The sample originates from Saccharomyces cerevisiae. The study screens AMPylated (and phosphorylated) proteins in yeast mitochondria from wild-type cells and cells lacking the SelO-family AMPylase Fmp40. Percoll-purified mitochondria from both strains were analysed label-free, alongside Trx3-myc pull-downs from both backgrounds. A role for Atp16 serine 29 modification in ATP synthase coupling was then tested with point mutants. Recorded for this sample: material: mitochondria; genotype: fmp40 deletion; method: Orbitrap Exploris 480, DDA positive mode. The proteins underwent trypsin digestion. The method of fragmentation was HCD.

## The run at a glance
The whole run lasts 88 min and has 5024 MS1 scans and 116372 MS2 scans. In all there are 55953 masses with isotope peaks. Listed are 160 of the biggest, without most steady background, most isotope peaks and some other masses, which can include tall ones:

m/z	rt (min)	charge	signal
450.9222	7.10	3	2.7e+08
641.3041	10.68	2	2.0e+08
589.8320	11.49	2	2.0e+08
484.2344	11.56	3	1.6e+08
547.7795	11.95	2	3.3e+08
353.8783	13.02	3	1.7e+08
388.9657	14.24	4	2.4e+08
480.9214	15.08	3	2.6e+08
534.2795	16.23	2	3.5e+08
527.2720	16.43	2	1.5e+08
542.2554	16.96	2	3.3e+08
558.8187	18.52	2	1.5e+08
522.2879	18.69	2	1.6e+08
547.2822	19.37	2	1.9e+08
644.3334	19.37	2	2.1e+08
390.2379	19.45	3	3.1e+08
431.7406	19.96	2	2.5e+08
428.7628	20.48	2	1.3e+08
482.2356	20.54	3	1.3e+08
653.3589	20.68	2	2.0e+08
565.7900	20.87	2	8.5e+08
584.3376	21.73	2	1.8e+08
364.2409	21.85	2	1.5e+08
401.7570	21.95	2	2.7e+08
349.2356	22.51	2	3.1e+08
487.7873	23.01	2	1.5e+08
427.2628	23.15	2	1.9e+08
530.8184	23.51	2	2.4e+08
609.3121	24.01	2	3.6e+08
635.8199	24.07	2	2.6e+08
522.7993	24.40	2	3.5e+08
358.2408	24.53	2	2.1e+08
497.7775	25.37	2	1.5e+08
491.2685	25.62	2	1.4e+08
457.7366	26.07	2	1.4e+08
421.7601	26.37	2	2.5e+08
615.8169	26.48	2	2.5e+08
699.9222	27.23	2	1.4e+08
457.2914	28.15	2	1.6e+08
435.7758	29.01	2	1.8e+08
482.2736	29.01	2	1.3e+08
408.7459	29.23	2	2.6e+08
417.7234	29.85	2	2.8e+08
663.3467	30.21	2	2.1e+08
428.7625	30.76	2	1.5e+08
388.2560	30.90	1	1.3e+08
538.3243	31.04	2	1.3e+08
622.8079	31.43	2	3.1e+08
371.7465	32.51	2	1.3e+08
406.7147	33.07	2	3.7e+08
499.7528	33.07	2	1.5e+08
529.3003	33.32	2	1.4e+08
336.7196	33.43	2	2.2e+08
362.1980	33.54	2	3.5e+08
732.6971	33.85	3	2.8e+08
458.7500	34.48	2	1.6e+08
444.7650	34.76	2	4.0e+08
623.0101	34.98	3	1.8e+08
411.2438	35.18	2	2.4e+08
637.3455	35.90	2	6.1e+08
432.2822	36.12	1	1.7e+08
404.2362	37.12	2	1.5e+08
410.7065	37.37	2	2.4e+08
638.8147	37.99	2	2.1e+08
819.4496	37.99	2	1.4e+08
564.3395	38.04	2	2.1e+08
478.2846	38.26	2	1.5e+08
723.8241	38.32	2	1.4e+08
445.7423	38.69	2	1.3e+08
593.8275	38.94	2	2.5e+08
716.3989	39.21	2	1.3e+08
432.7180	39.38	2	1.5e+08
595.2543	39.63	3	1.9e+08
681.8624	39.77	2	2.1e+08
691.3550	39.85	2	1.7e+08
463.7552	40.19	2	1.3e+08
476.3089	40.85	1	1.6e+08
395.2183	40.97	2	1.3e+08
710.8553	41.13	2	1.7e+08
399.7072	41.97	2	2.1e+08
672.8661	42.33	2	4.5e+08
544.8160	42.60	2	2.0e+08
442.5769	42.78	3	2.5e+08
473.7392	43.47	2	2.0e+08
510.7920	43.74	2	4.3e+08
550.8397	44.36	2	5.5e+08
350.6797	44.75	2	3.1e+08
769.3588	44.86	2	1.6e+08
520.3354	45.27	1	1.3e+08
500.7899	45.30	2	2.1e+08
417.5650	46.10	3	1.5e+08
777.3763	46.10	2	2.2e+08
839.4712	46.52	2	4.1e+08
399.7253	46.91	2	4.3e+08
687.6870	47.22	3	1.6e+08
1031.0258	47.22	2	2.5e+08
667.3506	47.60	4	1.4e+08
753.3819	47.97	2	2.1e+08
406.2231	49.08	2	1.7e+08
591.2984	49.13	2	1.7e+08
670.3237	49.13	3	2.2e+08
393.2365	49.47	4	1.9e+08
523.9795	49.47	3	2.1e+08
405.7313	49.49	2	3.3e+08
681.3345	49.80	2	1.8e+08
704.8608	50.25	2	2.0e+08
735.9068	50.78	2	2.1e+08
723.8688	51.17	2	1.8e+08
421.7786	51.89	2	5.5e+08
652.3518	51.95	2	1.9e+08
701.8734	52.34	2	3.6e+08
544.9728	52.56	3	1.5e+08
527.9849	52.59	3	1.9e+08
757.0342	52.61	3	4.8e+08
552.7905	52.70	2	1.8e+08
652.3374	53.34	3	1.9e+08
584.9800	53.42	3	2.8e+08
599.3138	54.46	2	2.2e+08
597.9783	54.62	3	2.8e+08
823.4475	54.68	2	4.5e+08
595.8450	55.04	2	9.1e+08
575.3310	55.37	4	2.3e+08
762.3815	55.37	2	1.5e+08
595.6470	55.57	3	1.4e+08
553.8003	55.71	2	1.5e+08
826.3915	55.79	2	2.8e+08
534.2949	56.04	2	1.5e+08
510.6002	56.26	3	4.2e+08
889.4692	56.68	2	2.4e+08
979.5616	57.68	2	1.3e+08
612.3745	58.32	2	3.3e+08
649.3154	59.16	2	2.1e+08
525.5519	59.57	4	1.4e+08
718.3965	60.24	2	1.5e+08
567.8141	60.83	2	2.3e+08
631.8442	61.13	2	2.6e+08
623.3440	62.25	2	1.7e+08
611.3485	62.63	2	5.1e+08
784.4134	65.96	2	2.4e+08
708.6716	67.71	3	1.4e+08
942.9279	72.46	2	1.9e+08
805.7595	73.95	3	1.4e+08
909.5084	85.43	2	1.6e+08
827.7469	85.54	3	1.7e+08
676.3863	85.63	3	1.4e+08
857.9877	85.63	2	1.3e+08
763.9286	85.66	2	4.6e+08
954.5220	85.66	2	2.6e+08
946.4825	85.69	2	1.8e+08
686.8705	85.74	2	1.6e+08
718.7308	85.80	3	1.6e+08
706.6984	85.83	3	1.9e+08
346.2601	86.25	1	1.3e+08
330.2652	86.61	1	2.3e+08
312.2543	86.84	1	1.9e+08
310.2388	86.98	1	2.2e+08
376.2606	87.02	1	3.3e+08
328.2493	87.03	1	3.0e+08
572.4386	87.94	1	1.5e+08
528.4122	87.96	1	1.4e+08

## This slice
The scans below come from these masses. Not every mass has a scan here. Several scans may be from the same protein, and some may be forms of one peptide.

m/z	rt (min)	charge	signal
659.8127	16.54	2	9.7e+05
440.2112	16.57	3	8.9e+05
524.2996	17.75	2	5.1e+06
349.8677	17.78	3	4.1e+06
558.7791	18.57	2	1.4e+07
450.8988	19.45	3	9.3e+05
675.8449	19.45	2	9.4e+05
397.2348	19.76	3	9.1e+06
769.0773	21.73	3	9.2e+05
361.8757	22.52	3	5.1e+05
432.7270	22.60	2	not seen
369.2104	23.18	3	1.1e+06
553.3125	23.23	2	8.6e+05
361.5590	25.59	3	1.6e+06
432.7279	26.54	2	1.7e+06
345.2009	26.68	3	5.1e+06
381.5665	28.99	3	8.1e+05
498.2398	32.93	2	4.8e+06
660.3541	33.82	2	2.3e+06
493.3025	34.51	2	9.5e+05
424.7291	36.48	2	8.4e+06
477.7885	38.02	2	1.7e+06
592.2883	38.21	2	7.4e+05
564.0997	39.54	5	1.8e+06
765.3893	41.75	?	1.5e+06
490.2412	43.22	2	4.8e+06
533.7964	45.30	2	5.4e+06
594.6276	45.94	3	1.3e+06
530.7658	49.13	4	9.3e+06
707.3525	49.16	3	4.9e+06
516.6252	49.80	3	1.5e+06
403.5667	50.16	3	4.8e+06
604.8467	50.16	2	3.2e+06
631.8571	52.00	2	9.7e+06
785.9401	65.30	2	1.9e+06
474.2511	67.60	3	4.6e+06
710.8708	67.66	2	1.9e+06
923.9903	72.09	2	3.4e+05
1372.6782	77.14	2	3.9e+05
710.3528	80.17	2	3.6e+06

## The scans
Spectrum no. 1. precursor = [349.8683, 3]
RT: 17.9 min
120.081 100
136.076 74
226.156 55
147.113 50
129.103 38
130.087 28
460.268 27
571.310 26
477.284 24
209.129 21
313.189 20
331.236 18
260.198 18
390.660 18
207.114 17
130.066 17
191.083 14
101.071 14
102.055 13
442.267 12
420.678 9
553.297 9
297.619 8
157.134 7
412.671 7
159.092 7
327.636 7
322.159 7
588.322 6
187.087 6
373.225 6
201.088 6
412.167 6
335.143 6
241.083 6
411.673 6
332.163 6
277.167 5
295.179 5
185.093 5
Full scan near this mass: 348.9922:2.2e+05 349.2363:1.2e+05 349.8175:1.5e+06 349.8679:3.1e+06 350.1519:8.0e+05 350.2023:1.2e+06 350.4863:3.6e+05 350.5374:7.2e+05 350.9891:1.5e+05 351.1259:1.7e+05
Identified fragments: y1 147.11, y2 260.20, y3 331.24, b2 226.16, b3 313.19, b5 588.32, y1-H2O 129.10, y1-NH3 130.09, y4-H2O 442.27, y5-NH3 571.31, b2-NH3 209.13, b3-H2O 295.18, int PS 185.09, int EA 201.09, int PSF 332.16, Q immonium 101.07, E immonium 102.06, F immonium 120.08
Assignment: KPSFQEALK - secure
From: Small ribosomal subunit protein uS4m (NAM9, P27929)

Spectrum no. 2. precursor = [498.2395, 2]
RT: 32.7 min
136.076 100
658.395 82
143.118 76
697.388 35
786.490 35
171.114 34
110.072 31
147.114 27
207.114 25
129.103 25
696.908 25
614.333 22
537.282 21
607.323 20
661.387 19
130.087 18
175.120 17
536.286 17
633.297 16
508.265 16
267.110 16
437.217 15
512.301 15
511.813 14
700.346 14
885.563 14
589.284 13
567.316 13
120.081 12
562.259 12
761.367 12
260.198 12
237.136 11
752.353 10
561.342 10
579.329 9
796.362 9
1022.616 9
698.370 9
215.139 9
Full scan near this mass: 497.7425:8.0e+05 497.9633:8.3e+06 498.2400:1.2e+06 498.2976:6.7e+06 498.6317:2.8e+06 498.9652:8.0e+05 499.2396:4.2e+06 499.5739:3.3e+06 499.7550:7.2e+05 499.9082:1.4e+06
Identified fragments: y1 175.12, y4 614.33, y5 761.37, a2 207.11, Y immonium 136.08
Assignment: AYM[Oxidation]YYLR - secure
From: Small ribosomal subunit protein uS4m (NAM9, P27929)
Probably co-isolated: FREEAYYSQFR [z=3] - b4 562.26, b5 633.30, y5 700.35, b6 796.36

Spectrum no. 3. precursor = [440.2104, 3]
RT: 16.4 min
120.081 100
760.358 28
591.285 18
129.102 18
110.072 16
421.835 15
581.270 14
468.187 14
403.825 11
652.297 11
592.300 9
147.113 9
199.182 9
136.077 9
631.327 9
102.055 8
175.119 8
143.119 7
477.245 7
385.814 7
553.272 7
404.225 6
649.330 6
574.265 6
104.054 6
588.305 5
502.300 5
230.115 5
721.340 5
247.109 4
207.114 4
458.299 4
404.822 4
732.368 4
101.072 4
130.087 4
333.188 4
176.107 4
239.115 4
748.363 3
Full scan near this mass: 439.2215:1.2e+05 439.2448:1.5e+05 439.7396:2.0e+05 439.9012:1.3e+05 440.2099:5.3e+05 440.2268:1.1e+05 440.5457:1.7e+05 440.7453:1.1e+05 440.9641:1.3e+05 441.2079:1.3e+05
Identified fragments: y1 175.12, y4 477.25, y5 591.29, b2 239.12, b4 468.19, b5 581.27, y5-NH3 574.27, a5 553.27, Q immonium 101.07, H immonium 110.07, F immonium 120.08
Assignment: HTDNLFNSQSR - secure
From: Uncharacterized protein YDL183C (YDL183C, P48569)

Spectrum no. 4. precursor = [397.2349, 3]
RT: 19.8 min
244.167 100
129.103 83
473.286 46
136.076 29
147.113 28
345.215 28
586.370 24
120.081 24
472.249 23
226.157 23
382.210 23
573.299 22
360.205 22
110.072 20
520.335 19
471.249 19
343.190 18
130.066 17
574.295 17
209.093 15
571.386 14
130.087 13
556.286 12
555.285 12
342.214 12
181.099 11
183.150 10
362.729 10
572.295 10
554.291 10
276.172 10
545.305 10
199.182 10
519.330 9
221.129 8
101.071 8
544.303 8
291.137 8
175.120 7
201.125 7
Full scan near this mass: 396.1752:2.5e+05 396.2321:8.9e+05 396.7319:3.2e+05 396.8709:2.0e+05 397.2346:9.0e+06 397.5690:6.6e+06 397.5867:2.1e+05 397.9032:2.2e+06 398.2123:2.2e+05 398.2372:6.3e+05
Identified fragments: y1 147.11, y2 244.17, y4 519.33, b2 343.19, b3 471.25, b4 572.30, y1-H2O 129.10, y1-NH3 130.09, y2-H2O 226.16, b4-H2O 554.29, a4 544.30, Q immonium 101.07, F immonium 120.08
Assignment: RWQTVFKPK - secure
From: Small ribosomal subunit protein uS4m (NAM9, P27929)

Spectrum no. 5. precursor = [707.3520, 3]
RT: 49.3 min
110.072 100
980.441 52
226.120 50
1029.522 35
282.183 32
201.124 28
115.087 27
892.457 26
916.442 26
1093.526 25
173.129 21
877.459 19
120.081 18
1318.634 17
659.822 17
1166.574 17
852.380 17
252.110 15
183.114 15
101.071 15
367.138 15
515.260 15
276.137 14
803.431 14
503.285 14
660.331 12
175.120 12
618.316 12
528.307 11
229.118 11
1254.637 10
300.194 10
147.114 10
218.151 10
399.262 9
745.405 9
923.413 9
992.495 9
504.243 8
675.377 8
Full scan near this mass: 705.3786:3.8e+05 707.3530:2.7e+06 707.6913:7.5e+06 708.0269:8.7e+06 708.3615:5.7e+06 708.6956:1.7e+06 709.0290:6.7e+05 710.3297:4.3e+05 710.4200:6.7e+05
Identified fragments: y1 175.12, y7 892.46, y8 1029.52, y8++ 515.26, y9 1166.57, y14++ 877.46, b2 252.11, b3 367.14, Q immonium 101.07, H immonium 110.07, F immonium 120.08
Assignment: HNDPYITIHHFEQAIER - probable
From: Mitochondrial inner membrane m-AAA protease component YTA10 (AFG3, P39925)

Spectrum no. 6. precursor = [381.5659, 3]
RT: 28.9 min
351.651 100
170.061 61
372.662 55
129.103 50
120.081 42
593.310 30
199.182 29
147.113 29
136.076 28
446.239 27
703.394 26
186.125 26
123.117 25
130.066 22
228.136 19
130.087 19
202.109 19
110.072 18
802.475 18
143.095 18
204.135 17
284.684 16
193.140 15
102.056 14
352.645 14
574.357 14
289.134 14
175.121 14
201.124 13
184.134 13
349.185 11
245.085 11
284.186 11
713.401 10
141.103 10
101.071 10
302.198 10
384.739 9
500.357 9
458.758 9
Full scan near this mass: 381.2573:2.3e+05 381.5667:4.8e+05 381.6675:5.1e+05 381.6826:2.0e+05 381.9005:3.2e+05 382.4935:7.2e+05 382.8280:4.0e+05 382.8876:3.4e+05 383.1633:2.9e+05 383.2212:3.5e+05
Identified fragments: y1 147.11, y2 204.14, y5 574.36, y6 703.39, y7 802.48, y8++ 458.76, y1-H2O 129.10, y1-NH3 130.09, y2-H2O 186.13, a2 199.18, E immonium 102.06
Assignment: LLNVEKEIGK - secure
From: Small ribosomal subunit protein uS4m (NAM9, P27929)

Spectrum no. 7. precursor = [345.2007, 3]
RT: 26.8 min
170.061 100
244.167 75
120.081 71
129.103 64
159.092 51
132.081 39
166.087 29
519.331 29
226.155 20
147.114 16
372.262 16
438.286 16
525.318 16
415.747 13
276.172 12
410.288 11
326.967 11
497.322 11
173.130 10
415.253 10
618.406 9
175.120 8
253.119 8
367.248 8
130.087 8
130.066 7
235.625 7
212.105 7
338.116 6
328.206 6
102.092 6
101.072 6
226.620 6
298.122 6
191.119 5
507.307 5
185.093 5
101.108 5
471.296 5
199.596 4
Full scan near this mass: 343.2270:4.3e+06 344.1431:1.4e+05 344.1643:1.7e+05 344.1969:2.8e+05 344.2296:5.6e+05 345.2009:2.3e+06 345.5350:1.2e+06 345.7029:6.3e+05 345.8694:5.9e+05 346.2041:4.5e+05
Relative to scan 4, the neutral mass is about 156.10 Da lighter. The peaks in common include that scan's y1, y2 and y4.
Identified fragments: y1 147.11, y2 244.17, y3 372.26, y4 519.33, y5 618.41, y1-H2O 129.10, y1-NH3 130.09, y2-H2O 226.16, y7-H2O++ 415.25, y7-NH3++ 415.75, b2-NH3 298.12, int FK 276.17, Q immonium 101.07, K immonium 101.11, F immonium 120.08, W immonium 159.09
Assignment: WQTVFKPK - secure
From: Small ribosomal subunit protein uS4m (NAM9, P27929)

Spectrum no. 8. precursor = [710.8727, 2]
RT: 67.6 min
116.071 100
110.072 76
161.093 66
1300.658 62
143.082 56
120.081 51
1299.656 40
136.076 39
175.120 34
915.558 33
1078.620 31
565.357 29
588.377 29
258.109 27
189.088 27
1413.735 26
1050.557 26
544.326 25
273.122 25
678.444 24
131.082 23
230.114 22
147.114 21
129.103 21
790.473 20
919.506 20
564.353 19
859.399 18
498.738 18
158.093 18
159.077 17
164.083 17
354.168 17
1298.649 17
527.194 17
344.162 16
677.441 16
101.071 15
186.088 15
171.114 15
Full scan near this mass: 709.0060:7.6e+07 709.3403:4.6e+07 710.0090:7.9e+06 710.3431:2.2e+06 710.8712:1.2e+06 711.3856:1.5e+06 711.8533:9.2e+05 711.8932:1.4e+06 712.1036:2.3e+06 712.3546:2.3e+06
Identified fragments: y1 147.11, y4 544.33, y6 790.47, y7 919.51, y8 1050.56, b2 258.11, y1-H2O 129.10, b3-NH3 354.17, b7-H2O 859.40, b8-H2O++ 498.74, a1 101.07, a2 230.11, H immonium 110.07, F immonium 120.08
Assignment: QEIMEFVHFLK - secure
From: Mitochondrial inner membrane m-AAA protease component YTA10 (AFG3, P39925)

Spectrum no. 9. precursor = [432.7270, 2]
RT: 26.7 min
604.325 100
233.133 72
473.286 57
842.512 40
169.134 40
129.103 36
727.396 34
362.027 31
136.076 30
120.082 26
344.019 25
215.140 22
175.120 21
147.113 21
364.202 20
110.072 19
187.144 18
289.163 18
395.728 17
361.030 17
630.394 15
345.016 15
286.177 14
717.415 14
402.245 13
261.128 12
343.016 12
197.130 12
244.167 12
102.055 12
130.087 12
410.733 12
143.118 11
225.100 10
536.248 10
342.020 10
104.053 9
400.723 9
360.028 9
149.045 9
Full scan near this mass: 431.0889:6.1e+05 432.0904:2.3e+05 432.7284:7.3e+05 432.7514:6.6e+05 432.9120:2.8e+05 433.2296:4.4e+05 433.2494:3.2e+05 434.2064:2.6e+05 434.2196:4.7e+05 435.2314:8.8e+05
Identified fragments: y1 175.12, y3 289.16, y4 402.25, y5 473.29, y6 604.33, y7 717.42, b2 261.13, b2-CH4SO 197.13, a2 233.13, M immonium 104.05
Assignment: M[Oxidation]IMALGGR - secure
From: Mitochondrial inner membrane m-AAA protease component YTA10 (AFG3, P39925)

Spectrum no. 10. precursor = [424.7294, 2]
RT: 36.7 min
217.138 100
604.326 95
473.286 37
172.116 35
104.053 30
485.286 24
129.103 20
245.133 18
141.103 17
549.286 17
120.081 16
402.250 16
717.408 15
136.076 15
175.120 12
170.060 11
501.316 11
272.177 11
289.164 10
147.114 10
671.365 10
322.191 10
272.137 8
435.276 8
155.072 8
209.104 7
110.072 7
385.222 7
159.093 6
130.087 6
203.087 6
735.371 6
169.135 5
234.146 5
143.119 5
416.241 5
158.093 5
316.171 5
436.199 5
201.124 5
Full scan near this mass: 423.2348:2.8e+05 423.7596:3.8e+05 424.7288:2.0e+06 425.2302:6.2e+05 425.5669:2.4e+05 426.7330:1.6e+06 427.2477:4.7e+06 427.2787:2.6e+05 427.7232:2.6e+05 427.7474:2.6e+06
Compared with scan 9, the neutral mass is about 16.00 Da lighter. The peaks in common include that scan's y1, y3, y4, y5, y6 and y7. Moved by the same mass: scan 9's b2 to 245.13.
Identified fragments: y1 175.12, y3 289.16, y4 402.25, y5 473.29, y6 604.33, y7 717.41, b2 245.13, y1-NH3 158.09, y3-NH3 272.14, y4-NH3 385.22, a2 217.14, int MA 203.09, int IMA 316.17, M immonium 104.05
Assignment: MIMALGGR - secure
From: Mitochondrial inner membrane m-AAA protease component YTA10 (AFG3, P39925)

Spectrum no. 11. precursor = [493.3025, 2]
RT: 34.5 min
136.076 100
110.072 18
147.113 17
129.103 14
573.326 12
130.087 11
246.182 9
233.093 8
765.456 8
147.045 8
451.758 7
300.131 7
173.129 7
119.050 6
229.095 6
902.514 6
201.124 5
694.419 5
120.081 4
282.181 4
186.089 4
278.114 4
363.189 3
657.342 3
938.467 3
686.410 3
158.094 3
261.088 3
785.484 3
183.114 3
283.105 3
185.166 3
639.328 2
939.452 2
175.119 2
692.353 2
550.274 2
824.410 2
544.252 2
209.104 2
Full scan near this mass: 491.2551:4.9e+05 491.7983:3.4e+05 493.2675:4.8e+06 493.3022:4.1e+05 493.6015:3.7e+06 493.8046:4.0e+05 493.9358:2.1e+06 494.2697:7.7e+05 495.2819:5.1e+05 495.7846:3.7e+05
Identified fragments: y1 147.11, y3 363.19, y5 573.33, y6 686.41, y7 785.48, b2 201.12, y1-H2O 129.10, y1-NH3 130.09, b2-H2O 183.11, b3-H2O 282.18, a2 173.13
Assignment: VTVIPITDK - secure
From: Uncharacterized protein YDL183C (YDL183C, P48569)

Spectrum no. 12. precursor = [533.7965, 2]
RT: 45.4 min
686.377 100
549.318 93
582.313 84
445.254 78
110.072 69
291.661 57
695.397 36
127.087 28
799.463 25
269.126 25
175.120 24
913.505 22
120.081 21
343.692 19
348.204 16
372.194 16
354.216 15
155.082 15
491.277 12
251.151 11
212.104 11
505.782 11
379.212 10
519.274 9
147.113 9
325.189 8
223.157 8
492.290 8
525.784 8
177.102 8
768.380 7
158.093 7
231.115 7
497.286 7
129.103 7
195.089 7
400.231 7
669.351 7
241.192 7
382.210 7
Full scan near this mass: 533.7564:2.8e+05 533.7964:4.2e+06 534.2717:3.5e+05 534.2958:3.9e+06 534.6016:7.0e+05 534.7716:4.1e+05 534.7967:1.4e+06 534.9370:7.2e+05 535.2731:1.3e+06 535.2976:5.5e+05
Identified fragments: y1 175.12, y4 445.25, y5 582.31, y5++ 291.66, y6 695.40, y6++ 348.20, b3 372.19, y1-NH3 158.09, a2 231.12, int HG 195.09, int LH-CO 223.16, int LH 251.15, H immonium 110.07, F immonium 120.08
Assignment: [Gln->pyro-Glu]-QFILHGNVR - secure
From: Small ribosomal subunit protein uS4m (NAM9, P27929)

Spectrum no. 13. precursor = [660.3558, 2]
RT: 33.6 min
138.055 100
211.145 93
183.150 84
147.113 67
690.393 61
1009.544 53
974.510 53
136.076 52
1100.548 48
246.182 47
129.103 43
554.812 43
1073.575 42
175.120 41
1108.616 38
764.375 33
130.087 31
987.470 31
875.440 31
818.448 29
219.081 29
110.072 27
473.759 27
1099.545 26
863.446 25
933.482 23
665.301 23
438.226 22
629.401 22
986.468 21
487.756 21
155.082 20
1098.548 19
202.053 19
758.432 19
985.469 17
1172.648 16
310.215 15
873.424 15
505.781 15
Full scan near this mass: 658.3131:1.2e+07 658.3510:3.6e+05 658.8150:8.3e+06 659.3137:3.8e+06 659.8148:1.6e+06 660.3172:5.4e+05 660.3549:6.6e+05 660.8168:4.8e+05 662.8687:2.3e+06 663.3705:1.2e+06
Identified fragments: y1 175.12, y6 690.39, y7 818.45, y8 933.48
Assignment: LTTADQPTFAVR - probable
From: Threonylcarbamoyl-AMP synthase (SUA5, P32579)

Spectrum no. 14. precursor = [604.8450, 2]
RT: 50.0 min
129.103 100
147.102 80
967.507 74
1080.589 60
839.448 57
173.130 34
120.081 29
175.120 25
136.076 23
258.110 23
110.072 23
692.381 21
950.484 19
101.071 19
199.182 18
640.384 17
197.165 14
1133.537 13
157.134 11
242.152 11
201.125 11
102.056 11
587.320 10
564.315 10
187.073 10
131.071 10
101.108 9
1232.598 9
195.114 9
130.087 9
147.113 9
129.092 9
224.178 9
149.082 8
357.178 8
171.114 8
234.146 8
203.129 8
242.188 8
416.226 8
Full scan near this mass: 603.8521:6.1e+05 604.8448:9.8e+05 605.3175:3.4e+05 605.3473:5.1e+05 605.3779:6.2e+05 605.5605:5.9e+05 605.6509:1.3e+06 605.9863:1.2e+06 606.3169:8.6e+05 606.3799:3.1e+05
Identified fragments: y1 175.12, y4 564.32, y5 692.38, y6 839.45, y7 967.51, y8 1080.59, b2 242.19, y7-NH3 950.48, b2-H2O 224.18, a1 101.11, Q immonium 101.07, E immonium 102.06, F immonium 120.08
Assignment: KLQFQEFLR - secure
From: Small ribosomal subunit protein uS4m (NAM9, P27929)

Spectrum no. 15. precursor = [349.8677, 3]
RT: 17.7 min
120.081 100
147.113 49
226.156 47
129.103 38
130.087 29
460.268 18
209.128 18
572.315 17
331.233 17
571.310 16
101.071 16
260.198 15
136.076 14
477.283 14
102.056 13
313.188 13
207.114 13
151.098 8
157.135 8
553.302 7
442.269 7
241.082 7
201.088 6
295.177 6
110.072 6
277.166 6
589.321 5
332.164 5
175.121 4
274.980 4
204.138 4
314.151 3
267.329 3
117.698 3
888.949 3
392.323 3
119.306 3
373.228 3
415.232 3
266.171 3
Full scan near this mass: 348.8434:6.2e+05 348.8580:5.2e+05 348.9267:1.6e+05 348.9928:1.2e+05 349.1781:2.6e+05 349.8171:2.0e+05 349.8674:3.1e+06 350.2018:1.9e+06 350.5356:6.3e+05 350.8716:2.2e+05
The same precursor as scan 1 and at about the same time. Recurring here: scan 1's b2, b3, y1, y2 and y3.
Identified fragments: y1 147.11, y2 260.20, y3 331.23, b2 226.16, b3 313.19, y1-H2O 129.10, y1-NH3 130.09, y4-H2O 442.27, y5-NH3 571.31, b2-NH3 209.13, b3-H2O 295.18, int EA 201.09, int PSF-H2O 314.15, int PSF 332.16, Q immonium 101.07, E immonium 102.06, F immonium 120.08
Assignment: KPSFQEALK - secure
From: Small ribosomal subunit protein uS4m (NAM9, P27929)

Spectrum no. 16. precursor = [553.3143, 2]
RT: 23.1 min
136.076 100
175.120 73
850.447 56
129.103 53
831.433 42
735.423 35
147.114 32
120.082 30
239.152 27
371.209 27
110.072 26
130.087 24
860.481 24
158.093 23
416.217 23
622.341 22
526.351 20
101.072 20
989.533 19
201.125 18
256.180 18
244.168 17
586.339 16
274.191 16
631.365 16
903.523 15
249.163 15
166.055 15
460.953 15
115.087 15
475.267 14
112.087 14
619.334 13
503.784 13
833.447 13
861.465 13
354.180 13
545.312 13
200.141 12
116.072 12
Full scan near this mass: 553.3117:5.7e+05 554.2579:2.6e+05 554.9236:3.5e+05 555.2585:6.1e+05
Identified fragments: y1 175.12, y4 475.27, y5 622.34, y6 735.42, y7 850.45, y8++ 503.78, b2 256.18, b3 371.21, b5 631.37, b7 860.48, y1-NH3 158.09, y8-NH3 989.53, b2-NH3 239.15, b3-NH3 354.18, Q immonium 101.07, R-NH3 immonium 112.09, F immonium 120.08
Assignment: VRDLFTQAR - secure
From: Mitochondrial inner membrane m-AAA protease component YTA10 (AFG3, P39925)

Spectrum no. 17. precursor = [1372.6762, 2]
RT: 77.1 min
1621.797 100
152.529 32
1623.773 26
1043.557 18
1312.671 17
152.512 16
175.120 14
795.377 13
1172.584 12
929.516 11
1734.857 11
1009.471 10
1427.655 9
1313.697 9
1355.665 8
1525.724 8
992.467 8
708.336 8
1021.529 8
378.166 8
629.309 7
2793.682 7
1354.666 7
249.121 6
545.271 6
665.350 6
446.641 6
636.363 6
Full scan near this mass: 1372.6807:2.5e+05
Identified fragments: y1 175.12, y5 708.34, y6 795.38, y8 1021.53, y10 1312.67, y11 1427.66, y13 1621.80, y14 1734.86, b10 1009.47, b7-H2O 629.31, b10-NH3 992.47
Assignment: GQGALGYAQYLPPDQYLISEEQFR at M+1 - probable
From: Mitochondrial inner membrane m-AAA protease component YTA10 (AFG3, P39925)

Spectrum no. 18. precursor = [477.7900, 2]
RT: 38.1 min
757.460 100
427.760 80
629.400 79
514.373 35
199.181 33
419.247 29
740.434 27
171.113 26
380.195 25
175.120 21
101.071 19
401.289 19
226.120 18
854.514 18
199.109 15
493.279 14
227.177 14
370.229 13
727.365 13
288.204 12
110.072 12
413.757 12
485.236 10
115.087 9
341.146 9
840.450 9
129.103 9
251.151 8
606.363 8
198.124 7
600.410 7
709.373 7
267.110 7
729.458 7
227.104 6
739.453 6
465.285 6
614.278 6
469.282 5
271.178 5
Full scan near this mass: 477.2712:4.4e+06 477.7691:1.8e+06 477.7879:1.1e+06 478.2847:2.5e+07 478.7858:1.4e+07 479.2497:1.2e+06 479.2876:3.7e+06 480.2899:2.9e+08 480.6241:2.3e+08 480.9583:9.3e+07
Identified fragments: y5 600.41, y6 729.46, y7++ 413.76, b3 226.12, y1-H2O 129.10, a2 101.07, a3 198.12
Assignment: GAPELLLNK - probable
From: Uncharacterized protein YDL183C (YDL183C, P48569)
Probably co-isolated: TPQDILLR [z=2] - y1 175.12, b2 199.11, y2 288.20, y3 401.29, y4 514.37, y5 629.40, y6 757.46, y7 854.51

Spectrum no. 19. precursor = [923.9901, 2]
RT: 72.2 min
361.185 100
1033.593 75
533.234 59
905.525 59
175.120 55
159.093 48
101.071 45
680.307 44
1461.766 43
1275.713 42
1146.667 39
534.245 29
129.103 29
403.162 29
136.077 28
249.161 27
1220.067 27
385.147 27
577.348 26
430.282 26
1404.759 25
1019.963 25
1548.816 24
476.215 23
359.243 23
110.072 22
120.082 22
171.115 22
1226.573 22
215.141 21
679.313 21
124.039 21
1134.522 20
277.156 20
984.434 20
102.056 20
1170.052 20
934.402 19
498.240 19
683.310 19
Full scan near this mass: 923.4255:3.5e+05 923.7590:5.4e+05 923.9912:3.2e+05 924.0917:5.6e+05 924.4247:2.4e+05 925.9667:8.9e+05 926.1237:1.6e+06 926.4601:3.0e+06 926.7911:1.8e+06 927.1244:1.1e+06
Identified fragments: y1 175.12, y3 359.24, y4 430.28, y5 577.35, y8 905.53, y9 1033.59, y10 1146.67, y11 1275.71, y12 1404.76, y13 1461.77, y14 1548.82, b2 171.12, b7-H2O 683.31, Q immonium 101.07, E immonium 102.06, F immonium 120.08
Assignment: LGQSGEEIQTNLFAALR - secure
From: Threonylcarbamoyl-AMP synthase (SUA5, P32579)

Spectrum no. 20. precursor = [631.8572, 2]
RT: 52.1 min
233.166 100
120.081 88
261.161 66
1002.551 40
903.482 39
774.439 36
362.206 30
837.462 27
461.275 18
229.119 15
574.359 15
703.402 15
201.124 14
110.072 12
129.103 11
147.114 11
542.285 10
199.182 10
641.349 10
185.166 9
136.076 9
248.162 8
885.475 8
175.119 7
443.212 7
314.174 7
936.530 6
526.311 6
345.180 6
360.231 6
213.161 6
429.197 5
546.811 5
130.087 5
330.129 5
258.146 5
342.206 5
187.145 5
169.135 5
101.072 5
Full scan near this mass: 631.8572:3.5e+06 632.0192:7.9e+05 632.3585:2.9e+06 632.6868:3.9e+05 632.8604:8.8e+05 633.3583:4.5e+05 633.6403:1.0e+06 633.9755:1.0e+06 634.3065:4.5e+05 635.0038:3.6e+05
Identified fragments: y1 147.11, y2 248.16, y3 362.21, y4 461.28, y5 574.36, y6 703.40, y7 774.44, y8 903.48, y9 1002.55, b2 261.16, b3 360.23, y1-H2O 129.10, y1-NH3 130.09, y3-NH3 345.18, y8-H2O 885.48, a2 233.17, int LV-CO 185.17, int VE-CO 201.12, int LV 213.16, int VE 229.12, int AEL 314.17, int EAE 330.13, int LVE 342.21, int VEAE 429.20, F immonium 120.08
Assignment: FLVEAELVNTK - secure
From: Mitochondrial inner membrane m-AAA protease component YTA10 (AFG3, P39925)

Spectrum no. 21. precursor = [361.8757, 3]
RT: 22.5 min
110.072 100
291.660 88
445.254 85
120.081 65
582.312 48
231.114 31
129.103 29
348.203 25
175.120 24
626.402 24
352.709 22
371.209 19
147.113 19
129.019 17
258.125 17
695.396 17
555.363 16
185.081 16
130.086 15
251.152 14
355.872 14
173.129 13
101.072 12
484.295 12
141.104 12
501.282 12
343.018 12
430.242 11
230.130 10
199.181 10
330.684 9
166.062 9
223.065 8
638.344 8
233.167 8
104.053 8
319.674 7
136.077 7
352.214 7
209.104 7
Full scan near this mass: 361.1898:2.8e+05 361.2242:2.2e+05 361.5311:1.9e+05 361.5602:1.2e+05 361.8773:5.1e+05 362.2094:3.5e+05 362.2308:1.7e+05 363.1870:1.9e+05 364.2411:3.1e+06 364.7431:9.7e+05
Against scan 12, this peptide measures about 17.03 Da heavier. Recurring here: scan 12's y1, y4, y5, y5++, y6 and y6++.
Identified fragments: y1 175.12, y4 445.25, y5 582.31, y5++ 291.66, y6 695.40, y6++ 348.20, b2-H2O 258.13, b3-H2O 371.21, b4-H2O 484.30, a1 101.07, precursor-H2O+++ 355.87, int LH 251.15, H immonium 110.07, F immonium 120.08
Assignment: QFILHGNVR - secure
From: Small ribosomal subunit protein uS4m (NAM9, P27929)

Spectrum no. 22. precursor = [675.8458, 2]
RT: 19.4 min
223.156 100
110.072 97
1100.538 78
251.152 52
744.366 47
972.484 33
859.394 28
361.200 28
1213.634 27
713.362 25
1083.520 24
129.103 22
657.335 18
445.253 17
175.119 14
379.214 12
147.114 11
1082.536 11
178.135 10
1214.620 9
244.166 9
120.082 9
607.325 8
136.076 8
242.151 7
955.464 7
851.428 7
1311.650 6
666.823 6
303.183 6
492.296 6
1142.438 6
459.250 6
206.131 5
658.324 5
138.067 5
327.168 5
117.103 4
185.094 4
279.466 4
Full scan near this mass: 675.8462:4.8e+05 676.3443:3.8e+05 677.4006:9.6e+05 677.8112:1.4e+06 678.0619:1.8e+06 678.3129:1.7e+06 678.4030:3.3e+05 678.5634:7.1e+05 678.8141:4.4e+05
Identified fragments: y1 175.12, y4 445.25, y6 657.34, y7 744.37, y8 859.39, y9 972.48, y10 1100.54, y11 1213.63, b2 251.15, b3 379.21, b4 492.30, b5 607.33, y9-NH3 955.46, y10-H2O 1082.54, y10-NH3 1083.52, b3-H2O 361.20, a2 223.16, int SP 185.09, int IQ 242.15, H immonium 110.07
Assignment: HIQIDSPDVNGR - secure
From: Mitochondrial inner membrane m-AAA protease component YTA10 (AFG3, P39925)

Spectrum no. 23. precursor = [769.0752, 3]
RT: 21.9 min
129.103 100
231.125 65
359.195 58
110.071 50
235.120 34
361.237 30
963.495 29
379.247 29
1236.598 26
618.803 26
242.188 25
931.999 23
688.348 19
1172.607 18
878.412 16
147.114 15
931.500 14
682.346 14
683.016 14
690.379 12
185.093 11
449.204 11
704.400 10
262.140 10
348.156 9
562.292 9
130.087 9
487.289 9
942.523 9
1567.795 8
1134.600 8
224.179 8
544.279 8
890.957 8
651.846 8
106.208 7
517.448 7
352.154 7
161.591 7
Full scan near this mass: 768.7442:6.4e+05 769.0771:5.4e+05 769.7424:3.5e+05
Identified fragments: y1 147.11, y2 262.14, y3 359.20, y4 487.29, y11 1236.60, y11++ 618.80, y17++ 963.50, y18+++ 688.35, b2 242.19, b3 379.25, y1-H2O 129.10, y1-NH3 130.09, y11-CH4SO 1172.61, b2-H2O 224.18, b3-H2O 361.24, int PS 185.09, int HP 235.12, int PSY 348.16, int SYT 352.15, int PSYT 449.20, int PSYTL 562.29, H immonium 110.07
Assignment: IKHPSYTLKPGDM[Oxidation]FSVKPDK at M+1 - probable
From: Small ribosomal subunit protein uS4m (NAM9, P27929)

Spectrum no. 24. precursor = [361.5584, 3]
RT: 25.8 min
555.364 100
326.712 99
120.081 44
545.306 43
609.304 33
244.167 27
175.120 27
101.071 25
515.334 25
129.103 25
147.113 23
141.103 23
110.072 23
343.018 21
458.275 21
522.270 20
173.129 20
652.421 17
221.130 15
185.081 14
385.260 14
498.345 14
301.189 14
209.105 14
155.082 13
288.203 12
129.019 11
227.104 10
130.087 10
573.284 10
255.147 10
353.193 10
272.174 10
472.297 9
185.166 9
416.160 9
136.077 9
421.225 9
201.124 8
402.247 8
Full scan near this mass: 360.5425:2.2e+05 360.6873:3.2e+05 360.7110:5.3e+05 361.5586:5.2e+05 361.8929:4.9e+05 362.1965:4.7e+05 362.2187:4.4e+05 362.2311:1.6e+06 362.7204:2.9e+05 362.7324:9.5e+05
Identified fragments: y1 147.11, y1-H2O 129.10, y1-NH3 130.09, a2 101.07
Assignment: GAPELLLNKK - uncertain
From: Uncharacterized protein YDL183C (YDL183C, P48569), if the peptide is right

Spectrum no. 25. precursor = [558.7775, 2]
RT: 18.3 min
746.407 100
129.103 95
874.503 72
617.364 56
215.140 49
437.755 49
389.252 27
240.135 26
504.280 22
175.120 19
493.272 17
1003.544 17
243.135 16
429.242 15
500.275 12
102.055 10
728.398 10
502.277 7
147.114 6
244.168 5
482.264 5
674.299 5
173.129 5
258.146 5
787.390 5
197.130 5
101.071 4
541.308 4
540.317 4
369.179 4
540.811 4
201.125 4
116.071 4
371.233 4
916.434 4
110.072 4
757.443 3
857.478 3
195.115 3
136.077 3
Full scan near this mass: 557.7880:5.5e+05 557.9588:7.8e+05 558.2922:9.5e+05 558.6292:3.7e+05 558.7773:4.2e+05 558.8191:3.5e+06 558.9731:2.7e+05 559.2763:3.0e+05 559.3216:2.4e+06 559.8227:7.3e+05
Identified fragments: y1 147.11, y2 244.17, y6 674.30, y7 787.39, y8 916.43, b2 201.13, y1-H2O 129.10, a2 173.13, E immonium 102.06
Assignment: LSELEGDEPK - probable
From: Small ribosomal subunit protein uS4m (NAM9, P27929)

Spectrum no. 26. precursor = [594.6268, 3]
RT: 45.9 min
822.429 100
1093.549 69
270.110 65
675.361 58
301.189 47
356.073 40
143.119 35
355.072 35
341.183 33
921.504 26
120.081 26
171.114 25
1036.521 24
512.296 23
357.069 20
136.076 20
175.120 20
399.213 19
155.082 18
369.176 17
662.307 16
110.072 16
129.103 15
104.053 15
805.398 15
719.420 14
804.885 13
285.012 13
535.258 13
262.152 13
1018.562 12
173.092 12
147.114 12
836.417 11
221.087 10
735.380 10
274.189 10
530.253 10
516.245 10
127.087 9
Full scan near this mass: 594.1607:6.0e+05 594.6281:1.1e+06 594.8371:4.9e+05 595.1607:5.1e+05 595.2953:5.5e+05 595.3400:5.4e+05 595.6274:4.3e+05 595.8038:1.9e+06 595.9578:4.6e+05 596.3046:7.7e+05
Identified fragments: y1 147.11, y5 535.26, y7 735.38, y8 836.42, y1-H2O 129.10, a3 301.19, M immonium 104.05
Assignment: VTQMANAMVTSLGM[Oxidation]SPK - probable
From: Mitochondrial inner membrane m-AAA protease component YTA10 (AFG3, P39925)

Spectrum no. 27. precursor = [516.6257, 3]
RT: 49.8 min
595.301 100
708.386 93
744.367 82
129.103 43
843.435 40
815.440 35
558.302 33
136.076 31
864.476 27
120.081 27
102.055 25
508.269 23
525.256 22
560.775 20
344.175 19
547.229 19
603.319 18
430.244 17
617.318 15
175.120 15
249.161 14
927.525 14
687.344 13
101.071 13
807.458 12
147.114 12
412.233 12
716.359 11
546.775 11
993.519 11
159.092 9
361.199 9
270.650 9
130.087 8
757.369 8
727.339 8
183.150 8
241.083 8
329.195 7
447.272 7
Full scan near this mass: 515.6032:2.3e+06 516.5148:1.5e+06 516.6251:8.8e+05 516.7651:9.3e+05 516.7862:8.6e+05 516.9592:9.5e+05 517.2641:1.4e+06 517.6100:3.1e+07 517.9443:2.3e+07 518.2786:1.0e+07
Identified fragments: y7 927.53, b5-H2O 603.32, b8-NH3++ 508.27, F immonium 120.08, W immonium 159.09
Assignment: KPFFTPWKPRPF - uncertain; or KAEPKEFLQLTDK at M+1 - outside chance
The evidence is split between these peptides.
From: Small ribosomal subunit protein uS4m (NAM9, P27929), if the peptide is right

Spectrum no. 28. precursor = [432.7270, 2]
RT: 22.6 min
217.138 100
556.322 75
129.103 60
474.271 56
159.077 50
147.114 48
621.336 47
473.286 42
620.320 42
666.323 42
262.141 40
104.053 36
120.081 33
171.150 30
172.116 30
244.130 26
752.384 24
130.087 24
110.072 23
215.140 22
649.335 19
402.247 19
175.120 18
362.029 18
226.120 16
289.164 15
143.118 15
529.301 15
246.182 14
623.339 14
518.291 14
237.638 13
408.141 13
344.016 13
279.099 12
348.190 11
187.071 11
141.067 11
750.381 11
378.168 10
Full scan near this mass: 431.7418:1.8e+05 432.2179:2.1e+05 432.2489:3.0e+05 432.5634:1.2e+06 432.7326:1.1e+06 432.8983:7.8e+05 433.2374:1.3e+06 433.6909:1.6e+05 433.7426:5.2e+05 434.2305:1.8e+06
The same precursor as scan 9, but 4 min earlier. A modification may sit on another residue here, which would move the fragments between the two sites. The peaks in common include scan 9's y1, y3, y4 and y5.
Identified fragments: y1 175.12, y3 289.16, y4 402.25, y5 473.29, y6 620.32, y6-CH4SO 556.32, a2 217.14, M immonium 104.05
Assignment: MIM[Oxidation]ALGGR - secure
From: Mitochondrial inner membrane m-AAA protease component YTA10 (AFG3, P39925)

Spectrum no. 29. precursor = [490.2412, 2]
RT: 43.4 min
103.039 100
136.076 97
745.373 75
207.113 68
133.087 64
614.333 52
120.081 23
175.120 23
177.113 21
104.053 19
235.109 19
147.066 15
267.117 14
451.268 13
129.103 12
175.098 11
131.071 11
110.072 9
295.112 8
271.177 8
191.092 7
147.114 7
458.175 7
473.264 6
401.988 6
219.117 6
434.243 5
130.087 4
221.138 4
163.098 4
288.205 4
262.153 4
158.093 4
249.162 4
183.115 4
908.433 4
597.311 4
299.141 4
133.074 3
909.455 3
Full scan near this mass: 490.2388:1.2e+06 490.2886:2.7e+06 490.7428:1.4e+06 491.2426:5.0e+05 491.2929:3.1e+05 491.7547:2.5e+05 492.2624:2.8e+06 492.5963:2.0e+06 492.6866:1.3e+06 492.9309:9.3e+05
Compared with scan 2, the neutral mass is about 16.00 Da lighter. Shared peaks include scan 2's y1 and y4. Moved by the same mass: scan 2's y5 to 745.37.
Identified fragments: y1 175.12, y2 288.21, y3 451.27, y4 614.33, y5 745.37, y6 908.43, b2 235.11, y1-NH3 158.09, y2-NH3 271.18, y3-NH3 434.24, y4-NH3 597.31, a2 207.11, int YM-CO 267.12, int YM 295.11, int YMY 458.18, M immonium 104.05, Y immonium 136.08
Assignment: AYMYYLR - secure
From: Small ribosomal subunit protein uS4m (NAM9, P27929)

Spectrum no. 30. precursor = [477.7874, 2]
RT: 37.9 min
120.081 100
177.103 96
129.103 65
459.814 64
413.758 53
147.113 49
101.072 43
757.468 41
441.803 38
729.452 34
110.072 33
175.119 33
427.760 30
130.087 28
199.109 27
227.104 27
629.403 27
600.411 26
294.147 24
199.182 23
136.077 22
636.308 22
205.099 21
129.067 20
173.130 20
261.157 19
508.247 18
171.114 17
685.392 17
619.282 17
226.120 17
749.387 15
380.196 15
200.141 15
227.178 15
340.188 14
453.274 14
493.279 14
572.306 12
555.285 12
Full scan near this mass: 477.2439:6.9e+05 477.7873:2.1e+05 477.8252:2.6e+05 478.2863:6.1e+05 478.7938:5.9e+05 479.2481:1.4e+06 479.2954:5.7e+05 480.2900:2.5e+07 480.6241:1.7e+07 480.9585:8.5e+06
The same precursor as scan 18 and at about the same time. Recurring here: scan 18's b3, y5, y6 and y7++.
Identified fragments: y1 147.11, y2 261.16, y5 600.41, y6 729.45, y7++ 413.76, b2 129.07, b3 226.12, y1-H2O 129.10, y1-NH3 130.09, a2 101.07, int PEL 340.19, int PELL 453.27
Assignment: GAPELLLNK - secure
From: Uncharacterized protein YDL183C (YDL183C, P48569)

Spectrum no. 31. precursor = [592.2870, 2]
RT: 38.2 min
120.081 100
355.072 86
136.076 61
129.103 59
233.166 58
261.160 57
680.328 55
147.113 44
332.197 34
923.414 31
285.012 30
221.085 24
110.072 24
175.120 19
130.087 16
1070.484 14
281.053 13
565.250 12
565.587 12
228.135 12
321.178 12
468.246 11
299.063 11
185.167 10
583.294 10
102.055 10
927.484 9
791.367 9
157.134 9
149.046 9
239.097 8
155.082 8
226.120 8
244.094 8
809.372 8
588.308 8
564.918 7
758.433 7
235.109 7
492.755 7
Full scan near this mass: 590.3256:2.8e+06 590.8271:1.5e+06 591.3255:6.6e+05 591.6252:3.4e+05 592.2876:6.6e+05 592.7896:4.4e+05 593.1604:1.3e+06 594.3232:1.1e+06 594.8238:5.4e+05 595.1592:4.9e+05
Identified fragments: y1 147.11, y3 321.18, y4 468.25, y6 680.33, y7 809.37, y8 923.41, y9 1070.48, b2 261.16, y1-H2O 129.10, y1-NH3 130.09, y7-H2O 791.37, b5-H2O 583.29, a2 233.17, int FS 235.11, int NE 244.09, E immonium 102.06, F immonium 120.08
Assignment: IFNEPDFSSK - secure
From: Threonylcarbamoyl-AMP synthase (SUA5, P32579)

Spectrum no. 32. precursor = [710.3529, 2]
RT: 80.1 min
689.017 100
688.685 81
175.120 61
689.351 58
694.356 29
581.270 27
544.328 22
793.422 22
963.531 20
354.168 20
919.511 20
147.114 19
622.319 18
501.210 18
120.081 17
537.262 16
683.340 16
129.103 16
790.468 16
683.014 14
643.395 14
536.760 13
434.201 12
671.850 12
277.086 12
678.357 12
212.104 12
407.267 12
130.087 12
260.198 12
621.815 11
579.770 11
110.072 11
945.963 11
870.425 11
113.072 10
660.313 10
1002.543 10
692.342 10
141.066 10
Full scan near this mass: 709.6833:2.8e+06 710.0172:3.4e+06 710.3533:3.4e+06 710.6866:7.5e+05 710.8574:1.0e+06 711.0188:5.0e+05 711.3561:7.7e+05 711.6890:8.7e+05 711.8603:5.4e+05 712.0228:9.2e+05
Compared with scan 8, the neutral mass is about 1.04 Da lighter. Recurring here: that scan's y1, y4, y6 and y7.
Identified fragments: y1 147.11, y2 260.20, y3 407.27, y4 544.33, y5 643.40, y6 790.47, y7 919.51, b3 354.17, b4 501.21, y1-H2O 129.10, y1-NH3 130.09, y8-CH4SO 1002.54, precursor-CH4SO++ 678.36, H immonium 110.07, F immonium 120.08
Assignment: [Gln->pyro-Glu]-QEIM[Oxidation]EFVHFLK - secure
From: Mitochondrial inner membrane m-AAA protease component YTA10 (AFG3, P39925)

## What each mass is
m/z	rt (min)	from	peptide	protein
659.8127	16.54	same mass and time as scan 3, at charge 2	HTDNLFNSQSR	YDL183C
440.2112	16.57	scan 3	HTDNLFNSQSR	YDL183C
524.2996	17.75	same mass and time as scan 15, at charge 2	KPSFQEALK	NAM9
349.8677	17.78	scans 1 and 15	KPSFQEALK	NAM9
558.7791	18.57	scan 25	LSELEGDEPK	NAM9
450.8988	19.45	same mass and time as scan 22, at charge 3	HIQIDSPDVNGR	AFG3
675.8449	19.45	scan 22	HIQIDSPDVNGR	AFG3
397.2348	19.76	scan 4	RWQTVFKPK	NAM9
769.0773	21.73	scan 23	IKHPSYTLKPGDM[Oxidation]FSVKPDK at M+1	NAM9
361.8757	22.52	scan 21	QFILHGNVR	NAM9
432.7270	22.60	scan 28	MIM[Oxidation]ALGGR	AFG3
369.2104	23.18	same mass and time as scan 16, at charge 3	VRDLFTQAR	AFG3
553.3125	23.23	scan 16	VRDLFTQAR	AFG3
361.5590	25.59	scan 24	GAPELLLNKK (uncertain)	YDL183C, if the peptide is right
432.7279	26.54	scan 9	M[Oxidation]IMALGGR	AFG3
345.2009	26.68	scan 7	WQTVFKPK	NAM9
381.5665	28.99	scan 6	LLNVEKEIGK	NAM9
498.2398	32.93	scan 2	AYM[Oxidation]YYLR	NAM9
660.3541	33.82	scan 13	LTTADQPTFAVR	SUA5
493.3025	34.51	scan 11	VTVIPITDK	YDL183C
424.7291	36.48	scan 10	MIMALGGR	AFG3
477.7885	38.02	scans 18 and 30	GAPELLLNK	YDL183C
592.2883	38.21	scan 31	IFNEPDFSSK	SUA5
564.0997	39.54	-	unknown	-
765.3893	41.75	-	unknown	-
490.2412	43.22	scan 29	AYMYYLR	NAM9
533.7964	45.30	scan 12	[Gln->pyro-Glu]-QFILHGNVR	NAM9
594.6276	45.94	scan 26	VTQMANAMVTSLGM[Oxidation]SPK	AFG3
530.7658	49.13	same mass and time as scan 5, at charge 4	HNDPYITIHHFEQAIER	AFG3
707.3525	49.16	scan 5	HNDPYITIHHFEQAIER	AFG3
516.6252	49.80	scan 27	KPFFTPWKPRPF (uncertain)	NAM9, if the peptide is right
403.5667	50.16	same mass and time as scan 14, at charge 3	KLQFQEFLR	NAM9
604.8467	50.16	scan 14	KLQFQEFLR	NAM9
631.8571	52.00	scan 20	FLVEAELVNTK	AFG3
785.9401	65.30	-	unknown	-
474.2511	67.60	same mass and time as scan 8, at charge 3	QEIMEFVHFLK	AFG3
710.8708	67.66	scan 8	QEIMEFVHFLK	AFG3
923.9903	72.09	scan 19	LGQSGEEIQTNLFAALR	SUA5
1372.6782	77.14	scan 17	GQGALGYAQYLPPDQYLISEEQFR at M+1	AFG3
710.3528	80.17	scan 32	[Gln->pyro-Glu]-QEIM[Oxidation]EFVHFLK	AFG3

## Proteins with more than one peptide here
- Scans 1, 2, 4, 6, 7, 12, 14, 15, 21, 23, 25 and 29: 9 peptides of Small ribosomal subunit protein uS4m (NAM9, P27929). These scans cover residues 64-72, 123-131, 137-156, 165-173, 214-222, 248-257, 388-397 and 477-483 of its 486 residues. Scan 27 may belong here too.
- Scans 3, 11, 18 and 30: 3 peptides of Uncharacterized protein YDL183C (YDL183C, P48569). These scans cover residues 44-52, 60-70 and 277-285 of its 320 residues. Scan 24 may belong here too.
- Scans 5, 8, 9, 10, 16, 17, 20, 22, 26, 28 and 32: 8 peptides of Mitochondrial inner membrane m-AAA protease component YTA10 (AFG3, P39925). These scans cover residues 172-182, 298-308, 369-377, 454-465, 519-535, 584-607, 610-617 and 638-654 of its 761 residues.
- Scans 13, 19 and 31: 3 peptides of Threonylcarbamoyl-AMP synthase (SUA5, P32579). These scans cover residues 163-174, 354-363 and 370-386 of its 426 residues.